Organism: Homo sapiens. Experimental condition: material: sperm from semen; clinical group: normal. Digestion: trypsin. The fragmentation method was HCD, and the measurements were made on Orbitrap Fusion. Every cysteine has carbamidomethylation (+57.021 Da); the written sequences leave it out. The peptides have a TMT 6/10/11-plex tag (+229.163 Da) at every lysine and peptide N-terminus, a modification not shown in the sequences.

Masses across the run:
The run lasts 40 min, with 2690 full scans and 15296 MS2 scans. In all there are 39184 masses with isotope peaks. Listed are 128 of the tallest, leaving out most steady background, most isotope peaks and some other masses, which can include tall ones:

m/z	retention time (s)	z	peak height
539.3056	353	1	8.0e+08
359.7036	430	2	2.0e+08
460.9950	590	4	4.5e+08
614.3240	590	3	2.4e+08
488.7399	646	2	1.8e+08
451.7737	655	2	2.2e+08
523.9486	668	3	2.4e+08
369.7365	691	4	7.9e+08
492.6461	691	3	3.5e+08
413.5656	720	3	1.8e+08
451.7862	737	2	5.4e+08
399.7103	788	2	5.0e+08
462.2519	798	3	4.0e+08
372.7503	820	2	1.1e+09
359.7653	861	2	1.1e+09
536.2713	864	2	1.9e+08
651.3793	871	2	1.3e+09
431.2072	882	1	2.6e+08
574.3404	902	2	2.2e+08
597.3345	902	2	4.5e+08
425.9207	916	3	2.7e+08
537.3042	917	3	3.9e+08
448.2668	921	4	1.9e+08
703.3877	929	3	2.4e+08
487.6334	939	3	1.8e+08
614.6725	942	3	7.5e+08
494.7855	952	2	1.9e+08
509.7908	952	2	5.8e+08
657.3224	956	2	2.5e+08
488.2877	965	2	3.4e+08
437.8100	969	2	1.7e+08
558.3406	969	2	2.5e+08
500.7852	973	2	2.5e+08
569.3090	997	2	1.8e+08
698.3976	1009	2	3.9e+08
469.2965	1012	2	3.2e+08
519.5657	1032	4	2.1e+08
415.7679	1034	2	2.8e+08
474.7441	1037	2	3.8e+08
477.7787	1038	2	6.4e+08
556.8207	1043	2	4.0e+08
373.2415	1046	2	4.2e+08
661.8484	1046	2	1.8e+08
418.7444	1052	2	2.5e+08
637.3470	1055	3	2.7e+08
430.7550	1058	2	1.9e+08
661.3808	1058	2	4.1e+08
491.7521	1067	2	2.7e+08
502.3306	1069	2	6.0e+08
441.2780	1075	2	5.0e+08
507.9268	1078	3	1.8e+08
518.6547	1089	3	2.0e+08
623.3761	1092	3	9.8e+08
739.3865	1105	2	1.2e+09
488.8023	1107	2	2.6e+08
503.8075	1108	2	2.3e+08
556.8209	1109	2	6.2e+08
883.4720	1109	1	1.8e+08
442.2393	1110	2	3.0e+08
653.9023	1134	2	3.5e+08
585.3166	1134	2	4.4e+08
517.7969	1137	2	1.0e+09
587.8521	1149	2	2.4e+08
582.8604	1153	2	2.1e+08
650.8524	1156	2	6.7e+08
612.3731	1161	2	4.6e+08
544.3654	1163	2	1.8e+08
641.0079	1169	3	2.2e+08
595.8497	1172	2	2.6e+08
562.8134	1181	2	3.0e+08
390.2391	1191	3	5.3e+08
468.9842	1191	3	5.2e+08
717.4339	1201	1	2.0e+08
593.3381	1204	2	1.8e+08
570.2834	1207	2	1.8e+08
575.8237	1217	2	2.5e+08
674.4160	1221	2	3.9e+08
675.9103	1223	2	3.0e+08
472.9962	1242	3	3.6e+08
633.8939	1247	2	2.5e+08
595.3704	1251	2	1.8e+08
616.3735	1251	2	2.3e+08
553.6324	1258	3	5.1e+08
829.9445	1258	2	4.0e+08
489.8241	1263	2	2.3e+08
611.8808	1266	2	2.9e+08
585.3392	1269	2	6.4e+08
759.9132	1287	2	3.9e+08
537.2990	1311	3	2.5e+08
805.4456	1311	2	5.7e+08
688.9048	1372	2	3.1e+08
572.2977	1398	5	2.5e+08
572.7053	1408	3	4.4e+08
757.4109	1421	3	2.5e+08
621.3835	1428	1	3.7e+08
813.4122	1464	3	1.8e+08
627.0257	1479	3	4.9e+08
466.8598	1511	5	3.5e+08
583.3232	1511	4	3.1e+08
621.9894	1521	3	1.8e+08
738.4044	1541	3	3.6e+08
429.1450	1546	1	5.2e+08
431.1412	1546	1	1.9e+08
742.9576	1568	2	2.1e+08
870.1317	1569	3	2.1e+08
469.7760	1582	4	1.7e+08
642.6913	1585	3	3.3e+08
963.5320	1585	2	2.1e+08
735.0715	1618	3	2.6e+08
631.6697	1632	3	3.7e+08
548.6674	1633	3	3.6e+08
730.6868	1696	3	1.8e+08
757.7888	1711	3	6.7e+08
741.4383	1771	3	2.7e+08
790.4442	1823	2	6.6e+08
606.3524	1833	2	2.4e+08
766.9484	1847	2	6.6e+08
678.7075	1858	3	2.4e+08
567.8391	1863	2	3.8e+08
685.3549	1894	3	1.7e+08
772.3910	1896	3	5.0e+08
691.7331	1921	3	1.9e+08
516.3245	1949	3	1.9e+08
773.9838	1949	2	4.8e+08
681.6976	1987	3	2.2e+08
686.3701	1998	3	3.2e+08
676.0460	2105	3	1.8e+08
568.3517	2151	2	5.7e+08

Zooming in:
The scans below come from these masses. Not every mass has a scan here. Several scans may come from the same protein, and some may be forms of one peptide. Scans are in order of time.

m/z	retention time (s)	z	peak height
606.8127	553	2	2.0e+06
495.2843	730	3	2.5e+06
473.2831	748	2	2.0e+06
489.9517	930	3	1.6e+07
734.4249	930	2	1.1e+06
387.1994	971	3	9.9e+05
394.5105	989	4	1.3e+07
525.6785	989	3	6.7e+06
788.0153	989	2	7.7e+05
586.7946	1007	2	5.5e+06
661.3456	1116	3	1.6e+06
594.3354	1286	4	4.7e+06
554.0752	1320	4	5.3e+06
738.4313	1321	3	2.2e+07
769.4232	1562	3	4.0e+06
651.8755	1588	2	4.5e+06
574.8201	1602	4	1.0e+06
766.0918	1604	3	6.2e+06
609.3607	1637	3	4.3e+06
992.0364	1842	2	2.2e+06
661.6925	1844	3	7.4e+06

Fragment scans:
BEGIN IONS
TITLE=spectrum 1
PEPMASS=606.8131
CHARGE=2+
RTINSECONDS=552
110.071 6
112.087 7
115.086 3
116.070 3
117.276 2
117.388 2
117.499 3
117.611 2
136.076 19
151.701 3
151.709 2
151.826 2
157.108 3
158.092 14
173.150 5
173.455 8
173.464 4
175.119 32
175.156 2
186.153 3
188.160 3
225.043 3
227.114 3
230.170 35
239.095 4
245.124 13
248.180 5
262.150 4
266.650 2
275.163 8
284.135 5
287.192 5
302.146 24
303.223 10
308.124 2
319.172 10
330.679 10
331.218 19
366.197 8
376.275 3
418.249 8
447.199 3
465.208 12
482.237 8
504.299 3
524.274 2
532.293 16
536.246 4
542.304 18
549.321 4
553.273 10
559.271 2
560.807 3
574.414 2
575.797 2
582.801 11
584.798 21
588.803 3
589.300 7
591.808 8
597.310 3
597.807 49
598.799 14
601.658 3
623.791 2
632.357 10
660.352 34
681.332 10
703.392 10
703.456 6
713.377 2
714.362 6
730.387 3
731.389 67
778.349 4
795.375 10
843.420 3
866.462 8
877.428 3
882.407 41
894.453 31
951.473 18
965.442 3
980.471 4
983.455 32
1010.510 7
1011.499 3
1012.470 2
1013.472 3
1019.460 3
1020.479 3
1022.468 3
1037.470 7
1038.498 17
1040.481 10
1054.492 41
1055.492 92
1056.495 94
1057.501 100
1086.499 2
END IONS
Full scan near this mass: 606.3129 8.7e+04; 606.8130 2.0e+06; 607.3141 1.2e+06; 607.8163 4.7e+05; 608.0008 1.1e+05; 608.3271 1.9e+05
Labelled peaks:
175.119 → y1
262.150 → y2
319.172 → y3
482.237 → y4
553.273 → y5
681.332 → y6
795.375 → y7
882.407 → y8
331.218 → b1
418.249 → b2
532.293 → b3
660.352 → b4
731.389 → b5
894.453 → b6
951.473 → b7
1038.498 → b8
157.108 → y1-H2O
158.092 → y1-NH3
245.124 → y2-NH3
302.146 → y3-NH3
465.208 → y4-NH3
536.246 → y5-NH3
778.349 → y7-NH3
713.377 → b5-H2O
714.362 → b5-NH3
877.428 → b6-NH3
303.223 → a1
504.299 → a3
632.357 → a4
703.392 → a5
866.462 → a6
1010.510 → a8
597.807 → prec-H2O^2
308.124 → int YGS
112.087 → R-NH3 immonium
136.076 → Y immonium
230.170 → whole tag
Hits:
1. TSNQAYGSR | 0.99
Protein: Piercer of microtubule wall 1 protein (PIERCE1, Q5BN46)

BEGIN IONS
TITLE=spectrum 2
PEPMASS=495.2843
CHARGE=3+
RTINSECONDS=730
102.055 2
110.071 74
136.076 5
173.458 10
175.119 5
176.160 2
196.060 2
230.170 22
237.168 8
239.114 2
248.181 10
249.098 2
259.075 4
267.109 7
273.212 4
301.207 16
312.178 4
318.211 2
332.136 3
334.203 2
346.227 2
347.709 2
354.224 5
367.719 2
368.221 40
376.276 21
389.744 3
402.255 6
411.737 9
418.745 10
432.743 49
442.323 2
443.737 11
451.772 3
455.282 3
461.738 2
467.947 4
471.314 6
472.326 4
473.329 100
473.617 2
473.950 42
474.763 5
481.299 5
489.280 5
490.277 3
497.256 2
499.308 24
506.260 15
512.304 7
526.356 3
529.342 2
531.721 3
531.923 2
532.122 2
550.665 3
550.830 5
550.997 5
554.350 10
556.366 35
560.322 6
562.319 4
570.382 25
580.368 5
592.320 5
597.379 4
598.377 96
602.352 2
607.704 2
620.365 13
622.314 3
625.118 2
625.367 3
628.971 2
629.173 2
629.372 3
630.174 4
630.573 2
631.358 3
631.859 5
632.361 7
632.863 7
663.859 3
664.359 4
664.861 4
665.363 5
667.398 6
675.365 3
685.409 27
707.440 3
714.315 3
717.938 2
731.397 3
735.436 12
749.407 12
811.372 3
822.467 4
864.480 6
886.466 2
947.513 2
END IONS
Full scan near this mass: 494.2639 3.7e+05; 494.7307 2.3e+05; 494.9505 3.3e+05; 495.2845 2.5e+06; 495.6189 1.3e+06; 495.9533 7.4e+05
Labelled peaks:
376.276 → y1
473.329 → y2
237.168 → y2^2
620.365 → y3
749.407 → y4
886.466 → y5
443.737 → y5^2
592.320 → y8^2
301.207 → b1
499.308 → b3
598.377 → b4
735.436 → b5
368.221 → b5^2
864.480 → b6
432.743 → b6^2
506.260 → b7^2
556.366 → y3-CH4SO
602.352 → y3-H2O
685.409 → y4-CH4SO
731.397 → y4-H2O
822.467 → y5-CH4SO
411.737 → y5-CH4SO^2
560.322 → y8-CH4SO^2
481.299 → b3-H2O
580.368 → b4-H2O
947.513 → b7-CH4SO
497.256 → b7-H2O^2
273.212 → a1
471.314 → a3
570.382 → a4
707.440 → a5
473.950 → prec-CH4SO^3
489.280 → prec-H2O^3
239.114 → int HE-CO
249.098 → int HE-H2O
267.109 → int HE
102.055 → E immonium
110.071 → H immonium
230.170 → whole tag
Hits:
1. APTVHEM(ox)PK | 0.99
Protein: Piercer of microtubule wall 1 protein (PIERCE1, Q5BN46)

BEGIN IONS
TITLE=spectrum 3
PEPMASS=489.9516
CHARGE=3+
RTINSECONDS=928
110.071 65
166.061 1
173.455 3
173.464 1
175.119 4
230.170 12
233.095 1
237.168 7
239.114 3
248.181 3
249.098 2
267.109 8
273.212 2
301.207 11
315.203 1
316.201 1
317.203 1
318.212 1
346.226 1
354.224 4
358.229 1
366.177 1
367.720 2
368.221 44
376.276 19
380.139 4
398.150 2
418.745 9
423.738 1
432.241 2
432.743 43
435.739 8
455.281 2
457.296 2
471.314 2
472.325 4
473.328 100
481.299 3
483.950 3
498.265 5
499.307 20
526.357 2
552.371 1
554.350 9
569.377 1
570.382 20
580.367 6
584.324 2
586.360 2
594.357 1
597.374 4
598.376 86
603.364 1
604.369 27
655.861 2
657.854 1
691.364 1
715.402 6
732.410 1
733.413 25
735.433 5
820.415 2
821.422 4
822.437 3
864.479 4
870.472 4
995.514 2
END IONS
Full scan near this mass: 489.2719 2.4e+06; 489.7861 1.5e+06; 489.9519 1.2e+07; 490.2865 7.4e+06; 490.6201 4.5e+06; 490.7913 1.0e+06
Against scan 2, the neutral mass is about 16.00 Da lighter. Shared peaks include scan 2's b4, b5, b5^2, b6, b6^2, y1, y2 and y2^2. Moved by the same mass, divided by the ion's charge: scan 2's b7^2 to 498.265, y3 to 604.369, y4 to 733.413, y5 to 870.472, y5^2 to 435.739.
Labelled peaks:
376.276 → y1
473.328 → y2
237.168 → y2^2
604.369 → y3
733.413 → y4
870.472 → y5
435.739 → y5^2
584.324 → y8^2
301.207 → b1
499.307 → b3
598.376 → b4
735.433 → b5
368.221 → b5^2
864.479 → b6
432.743 → b6^2
995.514 → b7
498.265 → b7^2
586.360 → y3-H2O
715.402 → y4-H2O
481.299 → b3-H2O
580.367 → b4-H2O
423.738 → b6-H2O^2
273.212 → a1
471.314 → a3
570.382 → a4
483.950 → prec-H2O^3
239.114 → int HE-CO
249.098 → int HE-H2O
267.109 → int HE
366.177 → int VHE
380.139 → int HEM-H2O
398.150 → int HEM
110.071 → H immonium
230.170 → whole tag
Hits:
1. APTVHEMPK | 0.99
Protein: Piercer of microtubule wall 1 protein (PIERCE1, Q5BN46)

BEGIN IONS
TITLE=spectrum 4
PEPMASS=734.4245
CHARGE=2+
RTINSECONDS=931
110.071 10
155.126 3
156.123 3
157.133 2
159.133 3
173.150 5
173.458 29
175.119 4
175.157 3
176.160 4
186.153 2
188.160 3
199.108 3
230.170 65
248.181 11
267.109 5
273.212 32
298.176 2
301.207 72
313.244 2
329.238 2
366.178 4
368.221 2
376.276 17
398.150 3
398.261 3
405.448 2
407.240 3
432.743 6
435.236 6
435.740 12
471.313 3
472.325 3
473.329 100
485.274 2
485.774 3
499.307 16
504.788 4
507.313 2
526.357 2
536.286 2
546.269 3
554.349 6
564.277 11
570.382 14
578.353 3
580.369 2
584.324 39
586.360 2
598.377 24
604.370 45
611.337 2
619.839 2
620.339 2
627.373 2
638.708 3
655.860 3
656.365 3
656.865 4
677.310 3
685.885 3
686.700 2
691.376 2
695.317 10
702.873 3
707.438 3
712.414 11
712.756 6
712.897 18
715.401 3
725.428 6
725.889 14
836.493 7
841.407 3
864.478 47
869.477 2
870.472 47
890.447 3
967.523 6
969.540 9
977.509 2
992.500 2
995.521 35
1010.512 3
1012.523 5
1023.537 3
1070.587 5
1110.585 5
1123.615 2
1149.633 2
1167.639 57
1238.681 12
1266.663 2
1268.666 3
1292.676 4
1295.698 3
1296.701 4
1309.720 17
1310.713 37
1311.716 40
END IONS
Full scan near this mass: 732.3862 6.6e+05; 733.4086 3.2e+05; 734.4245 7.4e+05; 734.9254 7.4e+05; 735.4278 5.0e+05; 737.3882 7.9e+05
Same neutral mass as scan 3, in a different charge state and at about the same time. The peaks in common include that scan's b6^2, b7, y1, y2, y3, y5, y5^2 and y8^2.
Labelled peaks:
376.276 → y1
473.329 → y2
604.370 → y3
870.472 → y5
435.740 → y5^2
969.540 → y6
485.274 → y6^2
1070.587 → y7
1167.639 → y8
584.324 → y8^2
301.207 → b1
398.261 → b2
499.307 → b3
598.377 → b4
368.221 → b5^2
864.478 → b6
432.743 → b6^2
995.521 → b7
586.360 → y3-H2O
715.401 → y4-H2O
1149.633 → y8-H2O
580.369 → b4-H2O
977.509 → b7-H2O
273.212 → a1
471.313 → a3
570.382 → a4
967.523 → a7
199.108 → int PT
267.109 → int HE
298.176 → int PTV
366.178 → int VHE
398.150 → int HEM
435.236 → int PTVH
564.277 → int PTVHE
695.317 → int PTVHEM
110.071 → H immonium
230.170 → whole tag
Hits:
1. APTVHEMPK | 0.99
Protein: Piercer of microtubule wall 1 protein (PIERCE1, Q5BN46)

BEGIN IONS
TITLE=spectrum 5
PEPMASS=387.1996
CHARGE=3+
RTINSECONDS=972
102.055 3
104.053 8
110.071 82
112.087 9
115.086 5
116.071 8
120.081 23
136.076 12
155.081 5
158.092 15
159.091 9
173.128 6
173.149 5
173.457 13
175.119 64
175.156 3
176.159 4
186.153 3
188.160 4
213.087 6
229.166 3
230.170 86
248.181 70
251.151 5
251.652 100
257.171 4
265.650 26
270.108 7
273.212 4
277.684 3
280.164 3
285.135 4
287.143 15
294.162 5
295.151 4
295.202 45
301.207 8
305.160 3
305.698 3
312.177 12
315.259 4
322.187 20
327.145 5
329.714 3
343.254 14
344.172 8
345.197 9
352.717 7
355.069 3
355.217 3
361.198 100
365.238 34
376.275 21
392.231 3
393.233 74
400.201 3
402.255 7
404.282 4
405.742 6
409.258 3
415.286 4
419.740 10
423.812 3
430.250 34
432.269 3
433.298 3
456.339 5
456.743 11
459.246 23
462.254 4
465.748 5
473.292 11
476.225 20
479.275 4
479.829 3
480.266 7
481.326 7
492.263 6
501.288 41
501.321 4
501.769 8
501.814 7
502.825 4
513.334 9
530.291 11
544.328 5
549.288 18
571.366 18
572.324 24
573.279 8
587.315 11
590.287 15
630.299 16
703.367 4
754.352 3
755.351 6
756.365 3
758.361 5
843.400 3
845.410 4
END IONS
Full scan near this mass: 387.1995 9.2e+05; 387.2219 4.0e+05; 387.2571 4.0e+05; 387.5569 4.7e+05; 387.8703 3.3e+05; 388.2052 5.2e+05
Labelled peaks:
175.119 → y1
361.198 → y2
476.225 → y3
573.279 → y4
287.143 → y4^2
630.299 → y5
393.233 → b1
530.291 → b2
265.650 → b2^2
587.315 → b3
294.162 → b3^2
400.201 → b5^2
158.092 → y1-NH3
344.172 → y2-NH3
365.238 → a1
270.108 → int GPD
110.071 → H immonium
112.087 → R-NH3 immonium
136.076 → Y immonium
159.091 → W immonium
230.170 → whole tag
Hits:
1. YHGPDWR | 0.99
Protein: Anthrax toxin receptor-like (ANTXRL, A6NF34)

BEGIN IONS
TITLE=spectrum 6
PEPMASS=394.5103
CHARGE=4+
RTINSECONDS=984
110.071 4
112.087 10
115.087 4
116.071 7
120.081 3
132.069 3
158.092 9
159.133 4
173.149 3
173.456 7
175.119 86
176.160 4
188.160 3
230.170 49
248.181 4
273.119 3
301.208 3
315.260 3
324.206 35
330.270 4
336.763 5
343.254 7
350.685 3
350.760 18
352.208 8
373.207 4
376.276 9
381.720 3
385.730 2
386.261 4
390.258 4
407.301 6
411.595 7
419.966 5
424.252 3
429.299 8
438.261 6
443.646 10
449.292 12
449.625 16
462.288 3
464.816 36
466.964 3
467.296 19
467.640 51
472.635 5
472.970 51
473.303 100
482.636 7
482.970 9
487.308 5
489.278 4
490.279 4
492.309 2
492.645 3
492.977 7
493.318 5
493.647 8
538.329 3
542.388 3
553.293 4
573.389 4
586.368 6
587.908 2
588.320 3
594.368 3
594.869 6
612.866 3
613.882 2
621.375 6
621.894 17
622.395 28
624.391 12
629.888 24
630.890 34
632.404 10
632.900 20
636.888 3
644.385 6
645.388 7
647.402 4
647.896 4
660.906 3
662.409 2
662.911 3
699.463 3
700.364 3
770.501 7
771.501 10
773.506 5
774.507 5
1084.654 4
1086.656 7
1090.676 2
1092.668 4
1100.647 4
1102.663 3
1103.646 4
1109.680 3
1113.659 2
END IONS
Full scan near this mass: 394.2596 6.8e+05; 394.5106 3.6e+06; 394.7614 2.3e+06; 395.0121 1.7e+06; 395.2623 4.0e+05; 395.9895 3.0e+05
Labelled peaks:
175.119 → y1
647.402 → y3
324.206 → y3^2
381.720 → y4^2
438.261 → y5^2
411.595 → y6^3
343.254 → b1
350.760 → b2^2
407.301 → b3^2
464.816 → b4^2
429.299 → b5^3
467.640 → b6^3
158.092 → y1-NH3
273.119 → y2-NH3
373.207 → y4-NH3^2
315.260 → a1
588.320 → int DKD
112.087 → R-NH3 immonium
230.170 → whole tag
Hits:
1. LKLDKDR | 0.99
Protein: Ribosomal protein uL24-like (RPL26L1, Q9UNX3) (or a close relative)

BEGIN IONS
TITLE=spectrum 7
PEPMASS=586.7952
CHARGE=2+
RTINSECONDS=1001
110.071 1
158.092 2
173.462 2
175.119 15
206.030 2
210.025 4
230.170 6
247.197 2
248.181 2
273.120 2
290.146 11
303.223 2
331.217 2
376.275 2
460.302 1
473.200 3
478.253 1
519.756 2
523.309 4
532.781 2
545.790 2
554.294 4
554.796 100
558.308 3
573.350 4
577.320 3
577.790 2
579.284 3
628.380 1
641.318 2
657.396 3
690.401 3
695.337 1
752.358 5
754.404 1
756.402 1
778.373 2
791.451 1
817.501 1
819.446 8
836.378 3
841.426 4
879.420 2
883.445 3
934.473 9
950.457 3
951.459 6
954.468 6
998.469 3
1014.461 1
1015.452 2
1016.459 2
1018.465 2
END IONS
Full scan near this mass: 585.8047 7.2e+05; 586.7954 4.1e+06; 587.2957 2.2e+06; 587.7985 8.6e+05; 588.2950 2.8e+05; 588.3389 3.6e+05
Labelled peaks:
175.119 → y1
290.146 → y2
695.337 → y5
331.217 → b1
478.253 → b2
641.318 → b3
754.404 → b4
883.445 → b5
998.469 → b6
158.092 → y1-NH3
273.120 → y2-NH3
778.373 → y6-CH4SO
577.320 → b3-CH4SO
690.401 → b4-CH4SO
819.446 → b5-CH4SO
934.473 → b6-CH4SO
303.223 → a1
554.796 → prec-CH4SO^2
577.790 → prec-H2O^2
230.170 → whole tag
Hits:
1. TM(ox)YLEDR | 0.99
Protein: Ras-related protein Rab-6A (RAB6A, P20340) (or a close relative)

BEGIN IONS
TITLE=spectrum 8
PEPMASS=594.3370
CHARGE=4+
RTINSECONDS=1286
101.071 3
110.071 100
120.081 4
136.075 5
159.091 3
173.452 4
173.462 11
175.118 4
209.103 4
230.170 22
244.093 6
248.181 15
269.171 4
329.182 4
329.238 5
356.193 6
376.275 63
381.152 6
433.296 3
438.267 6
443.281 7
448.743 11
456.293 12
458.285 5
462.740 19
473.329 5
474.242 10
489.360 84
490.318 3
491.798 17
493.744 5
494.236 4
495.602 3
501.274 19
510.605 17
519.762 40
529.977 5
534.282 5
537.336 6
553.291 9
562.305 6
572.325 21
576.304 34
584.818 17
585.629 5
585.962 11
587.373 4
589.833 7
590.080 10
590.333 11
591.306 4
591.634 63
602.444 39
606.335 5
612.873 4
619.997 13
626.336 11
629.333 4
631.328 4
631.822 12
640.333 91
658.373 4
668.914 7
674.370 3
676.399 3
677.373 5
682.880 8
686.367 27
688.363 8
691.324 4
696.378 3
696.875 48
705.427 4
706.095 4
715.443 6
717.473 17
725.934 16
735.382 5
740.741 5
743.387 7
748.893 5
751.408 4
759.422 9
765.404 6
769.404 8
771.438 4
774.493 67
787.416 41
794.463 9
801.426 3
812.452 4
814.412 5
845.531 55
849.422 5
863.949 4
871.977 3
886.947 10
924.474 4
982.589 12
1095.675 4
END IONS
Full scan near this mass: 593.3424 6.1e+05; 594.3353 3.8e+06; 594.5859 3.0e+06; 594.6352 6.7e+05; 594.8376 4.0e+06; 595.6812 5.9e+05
Labelled peaks:
376.275 → y1
489.360 → y2
602.444 → y3
717.473 → y4
774.493 → y5
845.531 → y6
982.589 → y7
491.798 → y7^2
1095.675 → y8
668.914 → y10^2
725.934 → y11^2
794.463 → y12^2
529.977 → y12^3
329.238 → b1
443.281 → b2
572.325 → b3
686.367 → b4
787.416 → b5
924.474 → b6
462.740 → b6^2
519.762 → b7^2
576.304 → b8^2
640.333 → b9^2
696.875 → b10^2
765.404 → b11^2
510.605 → b11^3
534.282 → b12^3
553.291 → b13^3
886.947 → b14^2
591.634 → b14^3
629.333 → b15^3
769.404 → b5-H2O
631.328 → b9-H2O^2
631.822 → b9-NH3^2
688.363 → b10-NH3^2
658.373 → a4
759.422 → a5
589.833 → prec-H2O^4
590.080 → prec-NH3^4
209.103 → int HA
244.093 → int NE
356.193 → int NLQ
381.152 → int HAGD
101.071 → Q immonium
110.071 → H immonium
230.170 → whole tag
590.333 → prec-NH3^4 isotope
Hits:
1. VNENTHNLQIHAGDILK | 0.99
Protein: Archaemetzincin-2 (AMZ2, Q86W34)

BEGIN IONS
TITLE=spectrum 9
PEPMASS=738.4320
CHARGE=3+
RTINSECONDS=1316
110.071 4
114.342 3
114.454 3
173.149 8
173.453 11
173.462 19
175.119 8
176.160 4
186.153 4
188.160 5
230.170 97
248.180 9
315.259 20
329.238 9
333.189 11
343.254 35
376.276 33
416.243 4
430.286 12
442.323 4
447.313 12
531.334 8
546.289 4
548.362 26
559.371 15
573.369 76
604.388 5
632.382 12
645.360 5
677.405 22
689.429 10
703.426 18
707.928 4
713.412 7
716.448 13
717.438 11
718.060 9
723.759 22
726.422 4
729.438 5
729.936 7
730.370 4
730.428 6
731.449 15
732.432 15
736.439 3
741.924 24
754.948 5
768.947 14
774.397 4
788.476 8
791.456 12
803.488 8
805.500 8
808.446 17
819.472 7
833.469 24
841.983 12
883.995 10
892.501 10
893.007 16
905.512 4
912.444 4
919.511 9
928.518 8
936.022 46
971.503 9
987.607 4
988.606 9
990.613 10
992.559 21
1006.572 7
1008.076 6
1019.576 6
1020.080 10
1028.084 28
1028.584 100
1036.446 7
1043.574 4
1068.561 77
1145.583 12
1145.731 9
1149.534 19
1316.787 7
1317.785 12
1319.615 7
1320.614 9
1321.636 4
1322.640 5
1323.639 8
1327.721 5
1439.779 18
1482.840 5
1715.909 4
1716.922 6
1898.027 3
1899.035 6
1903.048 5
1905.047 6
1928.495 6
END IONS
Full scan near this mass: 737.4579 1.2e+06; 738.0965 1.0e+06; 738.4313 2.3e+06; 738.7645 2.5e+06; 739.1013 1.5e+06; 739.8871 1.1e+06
Labelled peaks:
376.276 → y1
447.313 → y2
548.362 → y3
677.405 → y4
808.446 → y5
971.503 → y6
1068.561 → y7
713.412 → y8^2
1482.840 → y9
741.924 → y9^2
791.456 → y10^2
841.983 → y11^2
892.501 → y12^2
936.022 → y13^2
343.254 → b1
430.286 → b2
531.334 → b3
632.382 → b4
731.449 → b5
788.476 → b6
1145.731 → b7
573.369 → b7^2
703.426 → b9^2
768.947 → b10^2
833.469 → b11^2
883.995 → b12^2
919.511 → b13^2
315.259 → a1
604.388 → a4
732.432 → prec-H2O^3
230.170 → whole tag
893.007 → y12^2 isotope
Hits:
1. ISTTVGKPYMETAK | 0.99
Protein: Actin-like protein 7A (ACTL7A, Q9Y615)
Apparently also in the isolation window: VIGSGCNLDSAR, 2+, precursor 739.38. Ions: y1 175.119, y3 333.189, b2 442.323, y10 1036.446, b9 1145.583, y11 1149.534

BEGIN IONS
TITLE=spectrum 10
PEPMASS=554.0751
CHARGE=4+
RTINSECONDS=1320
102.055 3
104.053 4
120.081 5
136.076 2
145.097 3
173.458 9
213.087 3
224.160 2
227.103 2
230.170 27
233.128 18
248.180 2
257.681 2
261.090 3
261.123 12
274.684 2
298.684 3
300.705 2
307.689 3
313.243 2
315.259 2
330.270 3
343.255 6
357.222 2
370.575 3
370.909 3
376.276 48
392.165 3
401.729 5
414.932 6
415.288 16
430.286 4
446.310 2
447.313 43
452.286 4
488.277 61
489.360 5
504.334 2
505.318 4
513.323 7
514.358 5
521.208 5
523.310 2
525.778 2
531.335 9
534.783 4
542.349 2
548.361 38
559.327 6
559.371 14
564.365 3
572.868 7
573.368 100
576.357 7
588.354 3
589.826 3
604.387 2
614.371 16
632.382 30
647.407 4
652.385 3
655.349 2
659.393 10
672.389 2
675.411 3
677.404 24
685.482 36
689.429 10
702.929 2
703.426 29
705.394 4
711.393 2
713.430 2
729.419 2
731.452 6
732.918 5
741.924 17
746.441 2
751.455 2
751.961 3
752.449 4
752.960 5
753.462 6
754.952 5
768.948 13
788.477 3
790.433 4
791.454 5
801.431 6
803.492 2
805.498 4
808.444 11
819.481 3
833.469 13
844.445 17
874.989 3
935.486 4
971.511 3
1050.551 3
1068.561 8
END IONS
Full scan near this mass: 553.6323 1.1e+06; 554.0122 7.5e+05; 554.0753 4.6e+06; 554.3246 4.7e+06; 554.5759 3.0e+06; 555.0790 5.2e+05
Same neutral mass as scan 9, at another charge and at about the same time. Recurring here: that scan's y2, y3, y4, y5, y6, y7, y9^2 and y10^2.
Labelled peaks:
376.276 → y1
447.313 → y2
224.160 → y2^2
548.361 → y3
274.684 → y3^2
677.404 → y4
808.444 → y5
971.511 → y6
1068.561 → y7
534.783 → y7^2
741.924 → y9^2
791.454 → y10^2
343.255 → b1
430.286 → b2
531.335 → b3
632.382 → b4
731.452 → b5
788.477 → b6
573.368 → b7^2
703.426 → b9^2
768.948 → b10^2
833.469 → b11^2
659.393 → y4-H2O
790.433 → y5-H2O
1050.551 → y7-H2O
525.778 → y7-H2O^2
732.918 → y9-H2O^2
513.323 → b3-H2O
614.371 → b4-H2O
564.365 → b7-H2O^2
874.989 → b12-H2O^2
315.259 → a1
604.387 → a4
233.128 → int PY-CO
261.090 → int ME
261.123 → int PY
392.165 → int PYM
415.288 → int GK
514.358 → int VGK
521.208 → int PYME
102.055 → E immonium
104.053 → M immonium
136.076 → Y immonium
230.170 → whole tag
Hits:
1. ISTTVGKPYMETAK | 0.99
Protein: Actin-like protein 7A (ACTL7A, Q9Y615)

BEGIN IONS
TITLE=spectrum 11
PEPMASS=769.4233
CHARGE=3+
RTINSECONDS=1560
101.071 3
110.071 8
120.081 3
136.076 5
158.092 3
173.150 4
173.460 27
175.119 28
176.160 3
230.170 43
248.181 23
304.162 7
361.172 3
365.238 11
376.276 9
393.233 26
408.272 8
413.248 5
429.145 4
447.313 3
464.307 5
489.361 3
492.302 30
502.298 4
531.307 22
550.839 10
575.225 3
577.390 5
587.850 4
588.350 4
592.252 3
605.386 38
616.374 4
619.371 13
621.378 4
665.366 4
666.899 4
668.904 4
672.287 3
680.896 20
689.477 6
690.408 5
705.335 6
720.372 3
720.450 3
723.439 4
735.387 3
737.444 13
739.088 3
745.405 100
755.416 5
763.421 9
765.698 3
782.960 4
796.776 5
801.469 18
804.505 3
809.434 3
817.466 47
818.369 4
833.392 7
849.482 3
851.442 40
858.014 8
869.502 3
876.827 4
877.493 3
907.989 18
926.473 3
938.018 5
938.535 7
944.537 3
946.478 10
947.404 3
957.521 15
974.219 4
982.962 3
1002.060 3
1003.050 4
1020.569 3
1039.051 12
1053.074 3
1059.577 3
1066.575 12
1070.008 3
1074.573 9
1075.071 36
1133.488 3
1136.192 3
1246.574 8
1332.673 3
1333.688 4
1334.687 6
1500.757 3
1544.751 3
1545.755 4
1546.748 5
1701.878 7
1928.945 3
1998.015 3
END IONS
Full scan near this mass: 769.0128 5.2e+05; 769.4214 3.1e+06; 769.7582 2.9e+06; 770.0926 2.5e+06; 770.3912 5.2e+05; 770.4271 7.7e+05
Labelled peaks:
175.119 → y1
304.162 → y2
592.252 → y4
705.335 → y5
833.392 → y6
946.478 → y7
745.405 → y10^2
1701.878 → y12
851.442 → y12^2
907.989 → y13^2
957.521 → y14^2
393.233 → b1
492.302 → b2
605.386 → b3
817.466 → b5
616.374 → b7^2
680.896 → b8^2
737.444 → b9^2
801.469 → b10^2
858.014 → b11^2
938.018 → b12^2
1002.060 → b13^2
1066.575 → b14^2
158.092 → y1-NH3
575.225 → y4-NH3
365.238 → a1
464.307 → a2
577.390 → a3
763.421 → prec-H2O^3
101.071 → Q immonium
136.076 → Y immonium
230.170 → whole tag
Hits:
1. YVLPDGKEIQLCQER | 0.99
Protein: Actin-like protein 7A (ACTL7A, Q9Y615)
Apparently also in the isolation window: IKDMDLWEQQEEER, 3+, precursor 769.73. Ions: y6 818.369, y7 947.404, y8 1133.488, y9 1246.574

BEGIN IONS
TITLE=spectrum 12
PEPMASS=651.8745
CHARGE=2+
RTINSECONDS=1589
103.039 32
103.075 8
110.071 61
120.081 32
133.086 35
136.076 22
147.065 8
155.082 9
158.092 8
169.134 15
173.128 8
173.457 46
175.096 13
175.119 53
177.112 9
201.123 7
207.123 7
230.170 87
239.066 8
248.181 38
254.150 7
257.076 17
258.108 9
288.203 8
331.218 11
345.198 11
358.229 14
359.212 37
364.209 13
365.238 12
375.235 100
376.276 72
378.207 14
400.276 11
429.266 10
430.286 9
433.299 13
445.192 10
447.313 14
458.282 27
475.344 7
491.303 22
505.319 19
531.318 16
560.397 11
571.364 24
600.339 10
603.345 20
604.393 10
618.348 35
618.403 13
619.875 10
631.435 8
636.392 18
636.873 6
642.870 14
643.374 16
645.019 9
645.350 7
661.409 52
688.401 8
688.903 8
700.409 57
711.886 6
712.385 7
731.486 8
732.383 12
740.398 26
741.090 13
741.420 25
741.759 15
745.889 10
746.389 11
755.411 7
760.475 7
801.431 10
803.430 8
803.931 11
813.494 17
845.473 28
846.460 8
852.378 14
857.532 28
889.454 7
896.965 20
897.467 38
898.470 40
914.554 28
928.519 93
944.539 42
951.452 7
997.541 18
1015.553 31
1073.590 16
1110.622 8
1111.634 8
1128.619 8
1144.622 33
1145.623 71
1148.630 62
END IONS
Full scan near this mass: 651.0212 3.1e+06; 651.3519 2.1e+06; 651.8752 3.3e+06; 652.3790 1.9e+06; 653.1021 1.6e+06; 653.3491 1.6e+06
Labelled peaks:
175.119 → y1
288.203 → y2
375.235 → y3
603.345 → y5
732.383 → y6
845.473 → y7
944.539 → y8
359.212 → b1
458.282 → b2
571.364 → b3
700.409 → b4
813.494 → b5
928.519 → b6
1015.553 → b7
158.092 → y1-NH3
997.541 → b7-H2O
1110.622 → b8-H2O
331.218 → a1
430.286 → a2
642.870 → prec-H2O^2
445.192 → int ELDS
230.170 → whole tag
643.374 → prec-H2O^2 isotope
1111.634 → b8-H2O isotope
Hits:
1. EVLELDSIR | 0.99
Protein: ADP-ribosylation factor-like protein 2 (ARL2, P36404)

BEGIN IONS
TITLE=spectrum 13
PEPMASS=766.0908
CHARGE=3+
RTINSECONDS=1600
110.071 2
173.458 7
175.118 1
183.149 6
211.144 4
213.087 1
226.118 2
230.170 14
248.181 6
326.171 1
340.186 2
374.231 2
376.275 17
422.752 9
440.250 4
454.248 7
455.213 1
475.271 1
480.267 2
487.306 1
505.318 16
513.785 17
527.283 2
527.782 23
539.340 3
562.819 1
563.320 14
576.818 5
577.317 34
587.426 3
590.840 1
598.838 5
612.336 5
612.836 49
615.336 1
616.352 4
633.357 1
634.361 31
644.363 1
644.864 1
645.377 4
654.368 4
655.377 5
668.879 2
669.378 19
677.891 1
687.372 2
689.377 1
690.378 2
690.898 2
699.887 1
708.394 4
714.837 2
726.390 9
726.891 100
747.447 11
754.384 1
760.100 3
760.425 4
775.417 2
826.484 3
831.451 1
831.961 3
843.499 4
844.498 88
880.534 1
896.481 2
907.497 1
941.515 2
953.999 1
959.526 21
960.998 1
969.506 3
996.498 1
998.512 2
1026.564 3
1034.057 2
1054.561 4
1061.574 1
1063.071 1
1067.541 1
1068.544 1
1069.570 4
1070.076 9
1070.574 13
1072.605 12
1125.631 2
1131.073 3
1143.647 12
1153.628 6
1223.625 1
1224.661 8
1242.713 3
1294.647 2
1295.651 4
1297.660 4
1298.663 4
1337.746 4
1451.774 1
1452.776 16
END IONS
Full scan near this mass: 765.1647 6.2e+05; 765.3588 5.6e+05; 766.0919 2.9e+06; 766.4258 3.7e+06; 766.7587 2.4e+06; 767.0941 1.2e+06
Labelled peaks:
376.275 → y1
505.318 → y2
634.361 → y3
844.498 → y5
422.752 → y5^2
959.526 → y6
480.267 → y6^2
1072.605 → y7
1143.647 → y8
1242.713 → y9
587.426 → b1
374.231 → b2^2
907.497 → b3
454.248 → b3^2
1054.561 → b4
527.782 → b4^2
1153.628 → b5
577.317 → b5^2
1224.661 → b6
612.836 → b6^2
1337.746 → b7
669.378 → b7^2
1452.776 → b8
726.891 → b8^2
775.417 → b9^2
831.961 → b10^2
896.481 → b11^2
960.998 → b12^2
487.306 → y2-H2O
616.352 → y3-H2O
826.484 → y5-H2O
941.515 → y6-H2O
1125.631 → y8-H2O
563.320 → y8-H2O^2
1026.564 → a4
760.425 → prec-NH3^3
183.149 → int PI-CO
211.144 → int PI
213.087 → int DP
326.171 → int LDP
340.186 → int PIE
455.213 → int DPIE
230.170 → whole tag
Hits:
1. KCCFVALDPIEEK | 0.99
Protein: Actin-like protein 7A (ACTL7A, Q9Y615)

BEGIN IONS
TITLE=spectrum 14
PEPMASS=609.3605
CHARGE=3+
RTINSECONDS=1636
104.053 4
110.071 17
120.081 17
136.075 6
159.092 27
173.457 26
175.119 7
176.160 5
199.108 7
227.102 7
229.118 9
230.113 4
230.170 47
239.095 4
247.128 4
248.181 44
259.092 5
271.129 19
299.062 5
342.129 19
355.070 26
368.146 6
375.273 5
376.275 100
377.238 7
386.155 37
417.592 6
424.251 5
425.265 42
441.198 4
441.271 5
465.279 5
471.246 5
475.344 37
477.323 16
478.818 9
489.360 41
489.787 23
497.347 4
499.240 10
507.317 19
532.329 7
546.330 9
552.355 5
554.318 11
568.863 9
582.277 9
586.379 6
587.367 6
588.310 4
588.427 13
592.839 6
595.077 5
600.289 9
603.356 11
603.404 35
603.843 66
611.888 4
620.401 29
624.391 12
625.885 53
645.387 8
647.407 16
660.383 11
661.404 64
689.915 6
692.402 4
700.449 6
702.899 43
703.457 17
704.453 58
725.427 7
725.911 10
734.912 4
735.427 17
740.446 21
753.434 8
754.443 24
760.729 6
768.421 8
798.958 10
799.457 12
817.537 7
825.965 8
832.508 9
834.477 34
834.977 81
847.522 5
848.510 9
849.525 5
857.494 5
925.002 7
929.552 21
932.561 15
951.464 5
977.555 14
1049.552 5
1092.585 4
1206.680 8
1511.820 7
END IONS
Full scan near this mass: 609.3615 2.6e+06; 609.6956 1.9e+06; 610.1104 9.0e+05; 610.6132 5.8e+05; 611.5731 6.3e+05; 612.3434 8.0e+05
Labelled peaks:
376.275 → y1
507.317 → y2
620.401 → y3
735.427 → y4
848.510 → y5
977.555 → y6
1092.585 → y7
725.427 → y8^2
377.238 → b1
849.525 → b3
425.265 → b3^2
489.787 → b4^2
546.330 → b5^2
1206.680 → b6
603.843 → b6^2
660.383 → b7^2
725.911 → b8^2
603.356 → prec-H2O^3
471.246 → int ELDI
104.053 → M immonium
120.081 → F immonium
230.170 → whole tag
Hits:
1. FKDELDIMK | 0.99
Protein: Trafficking protein particle complex subunit 6B (TRAPPC6B, Q86SZ2)

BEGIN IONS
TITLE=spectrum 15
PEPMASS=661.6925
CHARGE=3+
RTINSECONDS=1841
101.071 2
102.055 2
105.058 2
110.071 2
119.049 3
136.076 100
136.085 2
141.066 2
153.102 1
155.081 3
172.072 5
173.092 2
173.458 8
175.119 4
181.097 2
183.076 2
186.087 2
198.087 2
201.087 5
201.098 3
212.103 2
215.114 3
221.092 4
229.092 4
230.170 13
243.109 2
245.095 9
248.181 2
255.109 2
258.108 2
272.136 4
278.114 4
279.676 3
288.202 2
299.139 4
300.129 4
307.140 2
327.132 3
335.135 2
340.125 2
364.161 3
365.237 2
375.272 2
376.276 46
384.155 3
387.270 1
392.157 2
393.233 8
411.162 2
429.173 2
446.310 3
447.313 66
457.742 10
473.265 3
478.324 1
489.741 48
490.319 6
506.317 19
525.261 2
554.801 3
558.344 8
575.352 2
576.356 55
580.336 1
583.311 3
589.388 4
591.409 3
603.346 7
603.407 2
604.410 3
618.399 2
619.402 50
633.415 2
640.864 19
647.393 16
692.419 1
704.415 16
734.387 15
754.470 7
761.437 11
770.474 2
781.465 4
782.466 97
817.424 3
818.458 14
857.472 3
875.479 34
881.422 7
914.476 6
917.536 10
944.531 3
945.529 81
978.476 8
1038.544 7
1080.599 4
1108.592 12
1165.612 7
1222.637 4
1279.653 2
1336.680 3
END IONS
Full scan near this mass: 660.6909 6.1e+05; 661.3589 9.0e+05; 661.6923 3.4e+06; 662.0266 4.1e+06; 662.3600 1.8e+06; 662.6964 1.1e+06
Labelled peaks:
376.276 → y1
447.313 → y2
576.356 → y3
647.393 → y4
704.415 → y5
761.437 → y6
818.458 → y7
875.479 → y8
1038.544 → y9
393.233 → b1
506.317 → b2
619.402 → b3
782.466 → b4
945.529 → b5
1108.592 → b6
1165.612 → b7
1222.637 → b8
1279.653 → b9
1336.680 → b10
558.344 → y3-H2O
279.676 → y3-H2O^2
857.472 → y8-H2O
365.237 → a1
478.324 → a2
591.409 → a3
754.470 → a4
917.536 → a5
1080.599 → a6
172.072 → int GGG
173.092 → int AE-CO
183.076 → int AE-H2O
186.087 → int GGA
201.087 → int AE
221.092 → int YG
229.092 → int GGGG
243.109 → int GGGA
258.108 → int GAE
278.114 → int YGG
299.139 → int YY-CO
327.132 → int YY
335.135 → int YGGG
384.155 → int YYG
102.055 → E immonium
136.076 → Y immonium
230.170 → whole tag
Hits:
1. YLLYYYGGGGAEAK | 0.99
Protein: Mitochondrial pyruvate carrier 1-like protein (MPC1L, P0DKB6)

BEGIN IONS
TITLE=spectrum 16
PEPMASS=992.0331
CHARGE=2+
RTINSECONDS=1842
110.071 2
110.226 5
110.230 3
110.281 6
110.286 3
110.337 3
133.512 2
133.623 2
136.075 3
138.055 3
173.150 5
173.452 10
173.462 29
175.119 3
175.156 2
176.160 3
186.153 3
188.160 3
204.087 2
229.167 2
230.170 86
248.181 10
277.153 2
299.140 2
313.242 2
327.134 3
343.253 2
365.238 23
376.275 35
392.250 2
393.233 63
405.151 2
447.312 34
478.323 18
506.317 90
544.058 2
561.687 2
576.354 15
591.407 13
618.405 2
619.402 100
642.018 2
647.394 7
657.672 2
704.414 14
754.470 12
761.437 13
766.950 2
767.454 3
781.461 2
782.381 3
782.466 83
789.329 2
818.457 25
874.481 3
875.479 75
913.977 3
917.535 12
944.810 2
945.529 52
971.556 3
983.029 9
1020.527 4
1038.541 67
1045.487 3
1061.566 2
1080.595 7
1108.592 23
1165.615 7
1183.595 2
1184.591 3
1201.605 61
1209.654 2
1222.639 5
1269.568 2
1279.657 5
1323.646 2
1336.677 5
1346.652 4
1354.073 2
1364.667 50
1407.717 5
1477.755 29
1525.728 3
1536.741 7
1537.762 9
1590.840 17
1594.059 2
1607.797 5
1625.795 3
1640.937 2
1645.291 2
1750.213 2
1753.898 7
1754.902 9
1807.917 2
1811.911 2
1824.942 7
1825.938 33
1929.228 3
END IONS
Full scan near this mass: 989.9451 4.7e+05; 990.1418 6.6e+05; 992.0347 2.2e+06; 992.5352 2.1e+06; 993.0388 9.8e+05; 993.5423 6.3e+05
Same neutral mass as scan 15, at another charge and at about the same time. The peaks in common include scan 15's y2, y3, y4, y5, y6, y7, y8 and y9.
Labelled peaks:
376.275 → y1
447.312 → y2
576.354 → y3
647.394 → y4
704.414 → y5
761.437 → y6
818.457 → y7
875.479 → y8
1038.541 → y9
1201.605 → y10
1364.667 → y11
1477.755 → y12
1590.840 → y13
393.233 → b1
506.317 → b2
619.402 → b3
782.466 → b4
945.529 → b5
1108.592 → b6
1165.615 → b7
1222.639 → b8
1279.657 → b9
1336.677 → b10
1407.717 → b11
1607.797 → b13
1020.527 → y9-H2O
1183.595 → y10-H2O
1346.652 → y11-H2O
365.238 → a1
478.323 → a2
591.407 → a3
754.470 → a4
917.535 → a5
1080.595 → a6
983.029 → prec-H2O^2
277.153 → int LY
299.140 → int YY-CO
327.134 → int YY
136.075 → Y immonium
230.170 → whole tag
1184.591 → y10-H2O isotope
Hits:
1. YLLYYYGGGGAEAK | 0.99
Protein: Mitochondrial pyruvate carrier 1-like protein (MPC1L, P0DKB6)

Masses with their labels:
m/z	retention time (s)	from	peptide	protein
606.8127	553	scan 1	TSNQAYGSR	PIERCE1
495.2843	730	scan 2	APTVHEM(ox)PK	PIERCE1
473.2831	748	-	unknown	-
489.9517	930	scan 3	APTVHEMPK	PIERCE1
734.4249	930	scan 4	APTVHEMPK	PIERCE1
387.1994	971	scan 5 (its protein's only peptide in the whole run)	YHGPDWR	ANTXRL (rests on one peptide)
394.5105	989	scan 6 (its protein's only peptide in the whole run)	LKLDKDR	RPL26L1 (or a close relative) (rests on one peptide)
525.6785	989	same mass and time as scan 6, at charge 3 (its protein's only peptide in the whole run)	LKLDKDR	RPL26L1 (or a close relative) (rests on one peptide)
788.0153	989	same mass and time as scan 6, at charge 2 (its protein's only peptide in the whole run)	LKLDKDR	RPL26L1 (or a close relative) (rests on one peptide)
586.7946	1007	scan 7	TM(ox)YLEDR	RAB6A (or a close relative)
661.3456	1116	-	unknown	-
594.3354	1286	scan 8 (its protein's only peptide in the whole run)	VNENTHNLQIHAGDILK	AMZ2 (rests on one peptide)
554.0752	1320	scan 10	ISTTVGKPYMETAK	ACTL7A
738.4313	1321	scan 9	ISTTVGKPYMETAK	ACTL7A
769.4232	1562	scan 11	YVLPDGKEIQLCQER	ACTL7A
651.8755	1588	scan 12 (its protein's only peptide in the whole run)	EVLELDSIR	ARL2 (rests on one peptide)
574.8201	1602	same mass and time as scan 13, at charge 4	KCCFVALDPIEEK	ACTL7A
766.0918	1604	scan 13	KCCFVALDPIEEK	ACTL7A
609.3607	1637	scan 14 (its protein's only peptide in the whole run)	FKDELDIMK	TRAPPC6B (rests on one peptide)
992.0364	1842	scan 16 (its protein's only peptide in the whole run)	YLLYYYGGGGAEAK	MPC1L (rests on one peptide)
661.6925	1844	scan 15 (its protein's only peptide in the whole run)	YLLYYYGGGGAEAK	MPC1L (rests on one peptide)

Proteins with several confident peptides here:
- Scans 1, 2, 3 and 4: 2 peptides of Piercer of microtubule wall 1 protein (PIERCE1, Q5BN46). These scans cover residues 58-75 of its 136 residues.
- Scans 9, 10, 11 and 13: 3 peptides of Actin-like protein 7A (ACTL7A, Q9Y615). These scans cover residues 95-108, 278-290 and 301-315 of its 435 residues.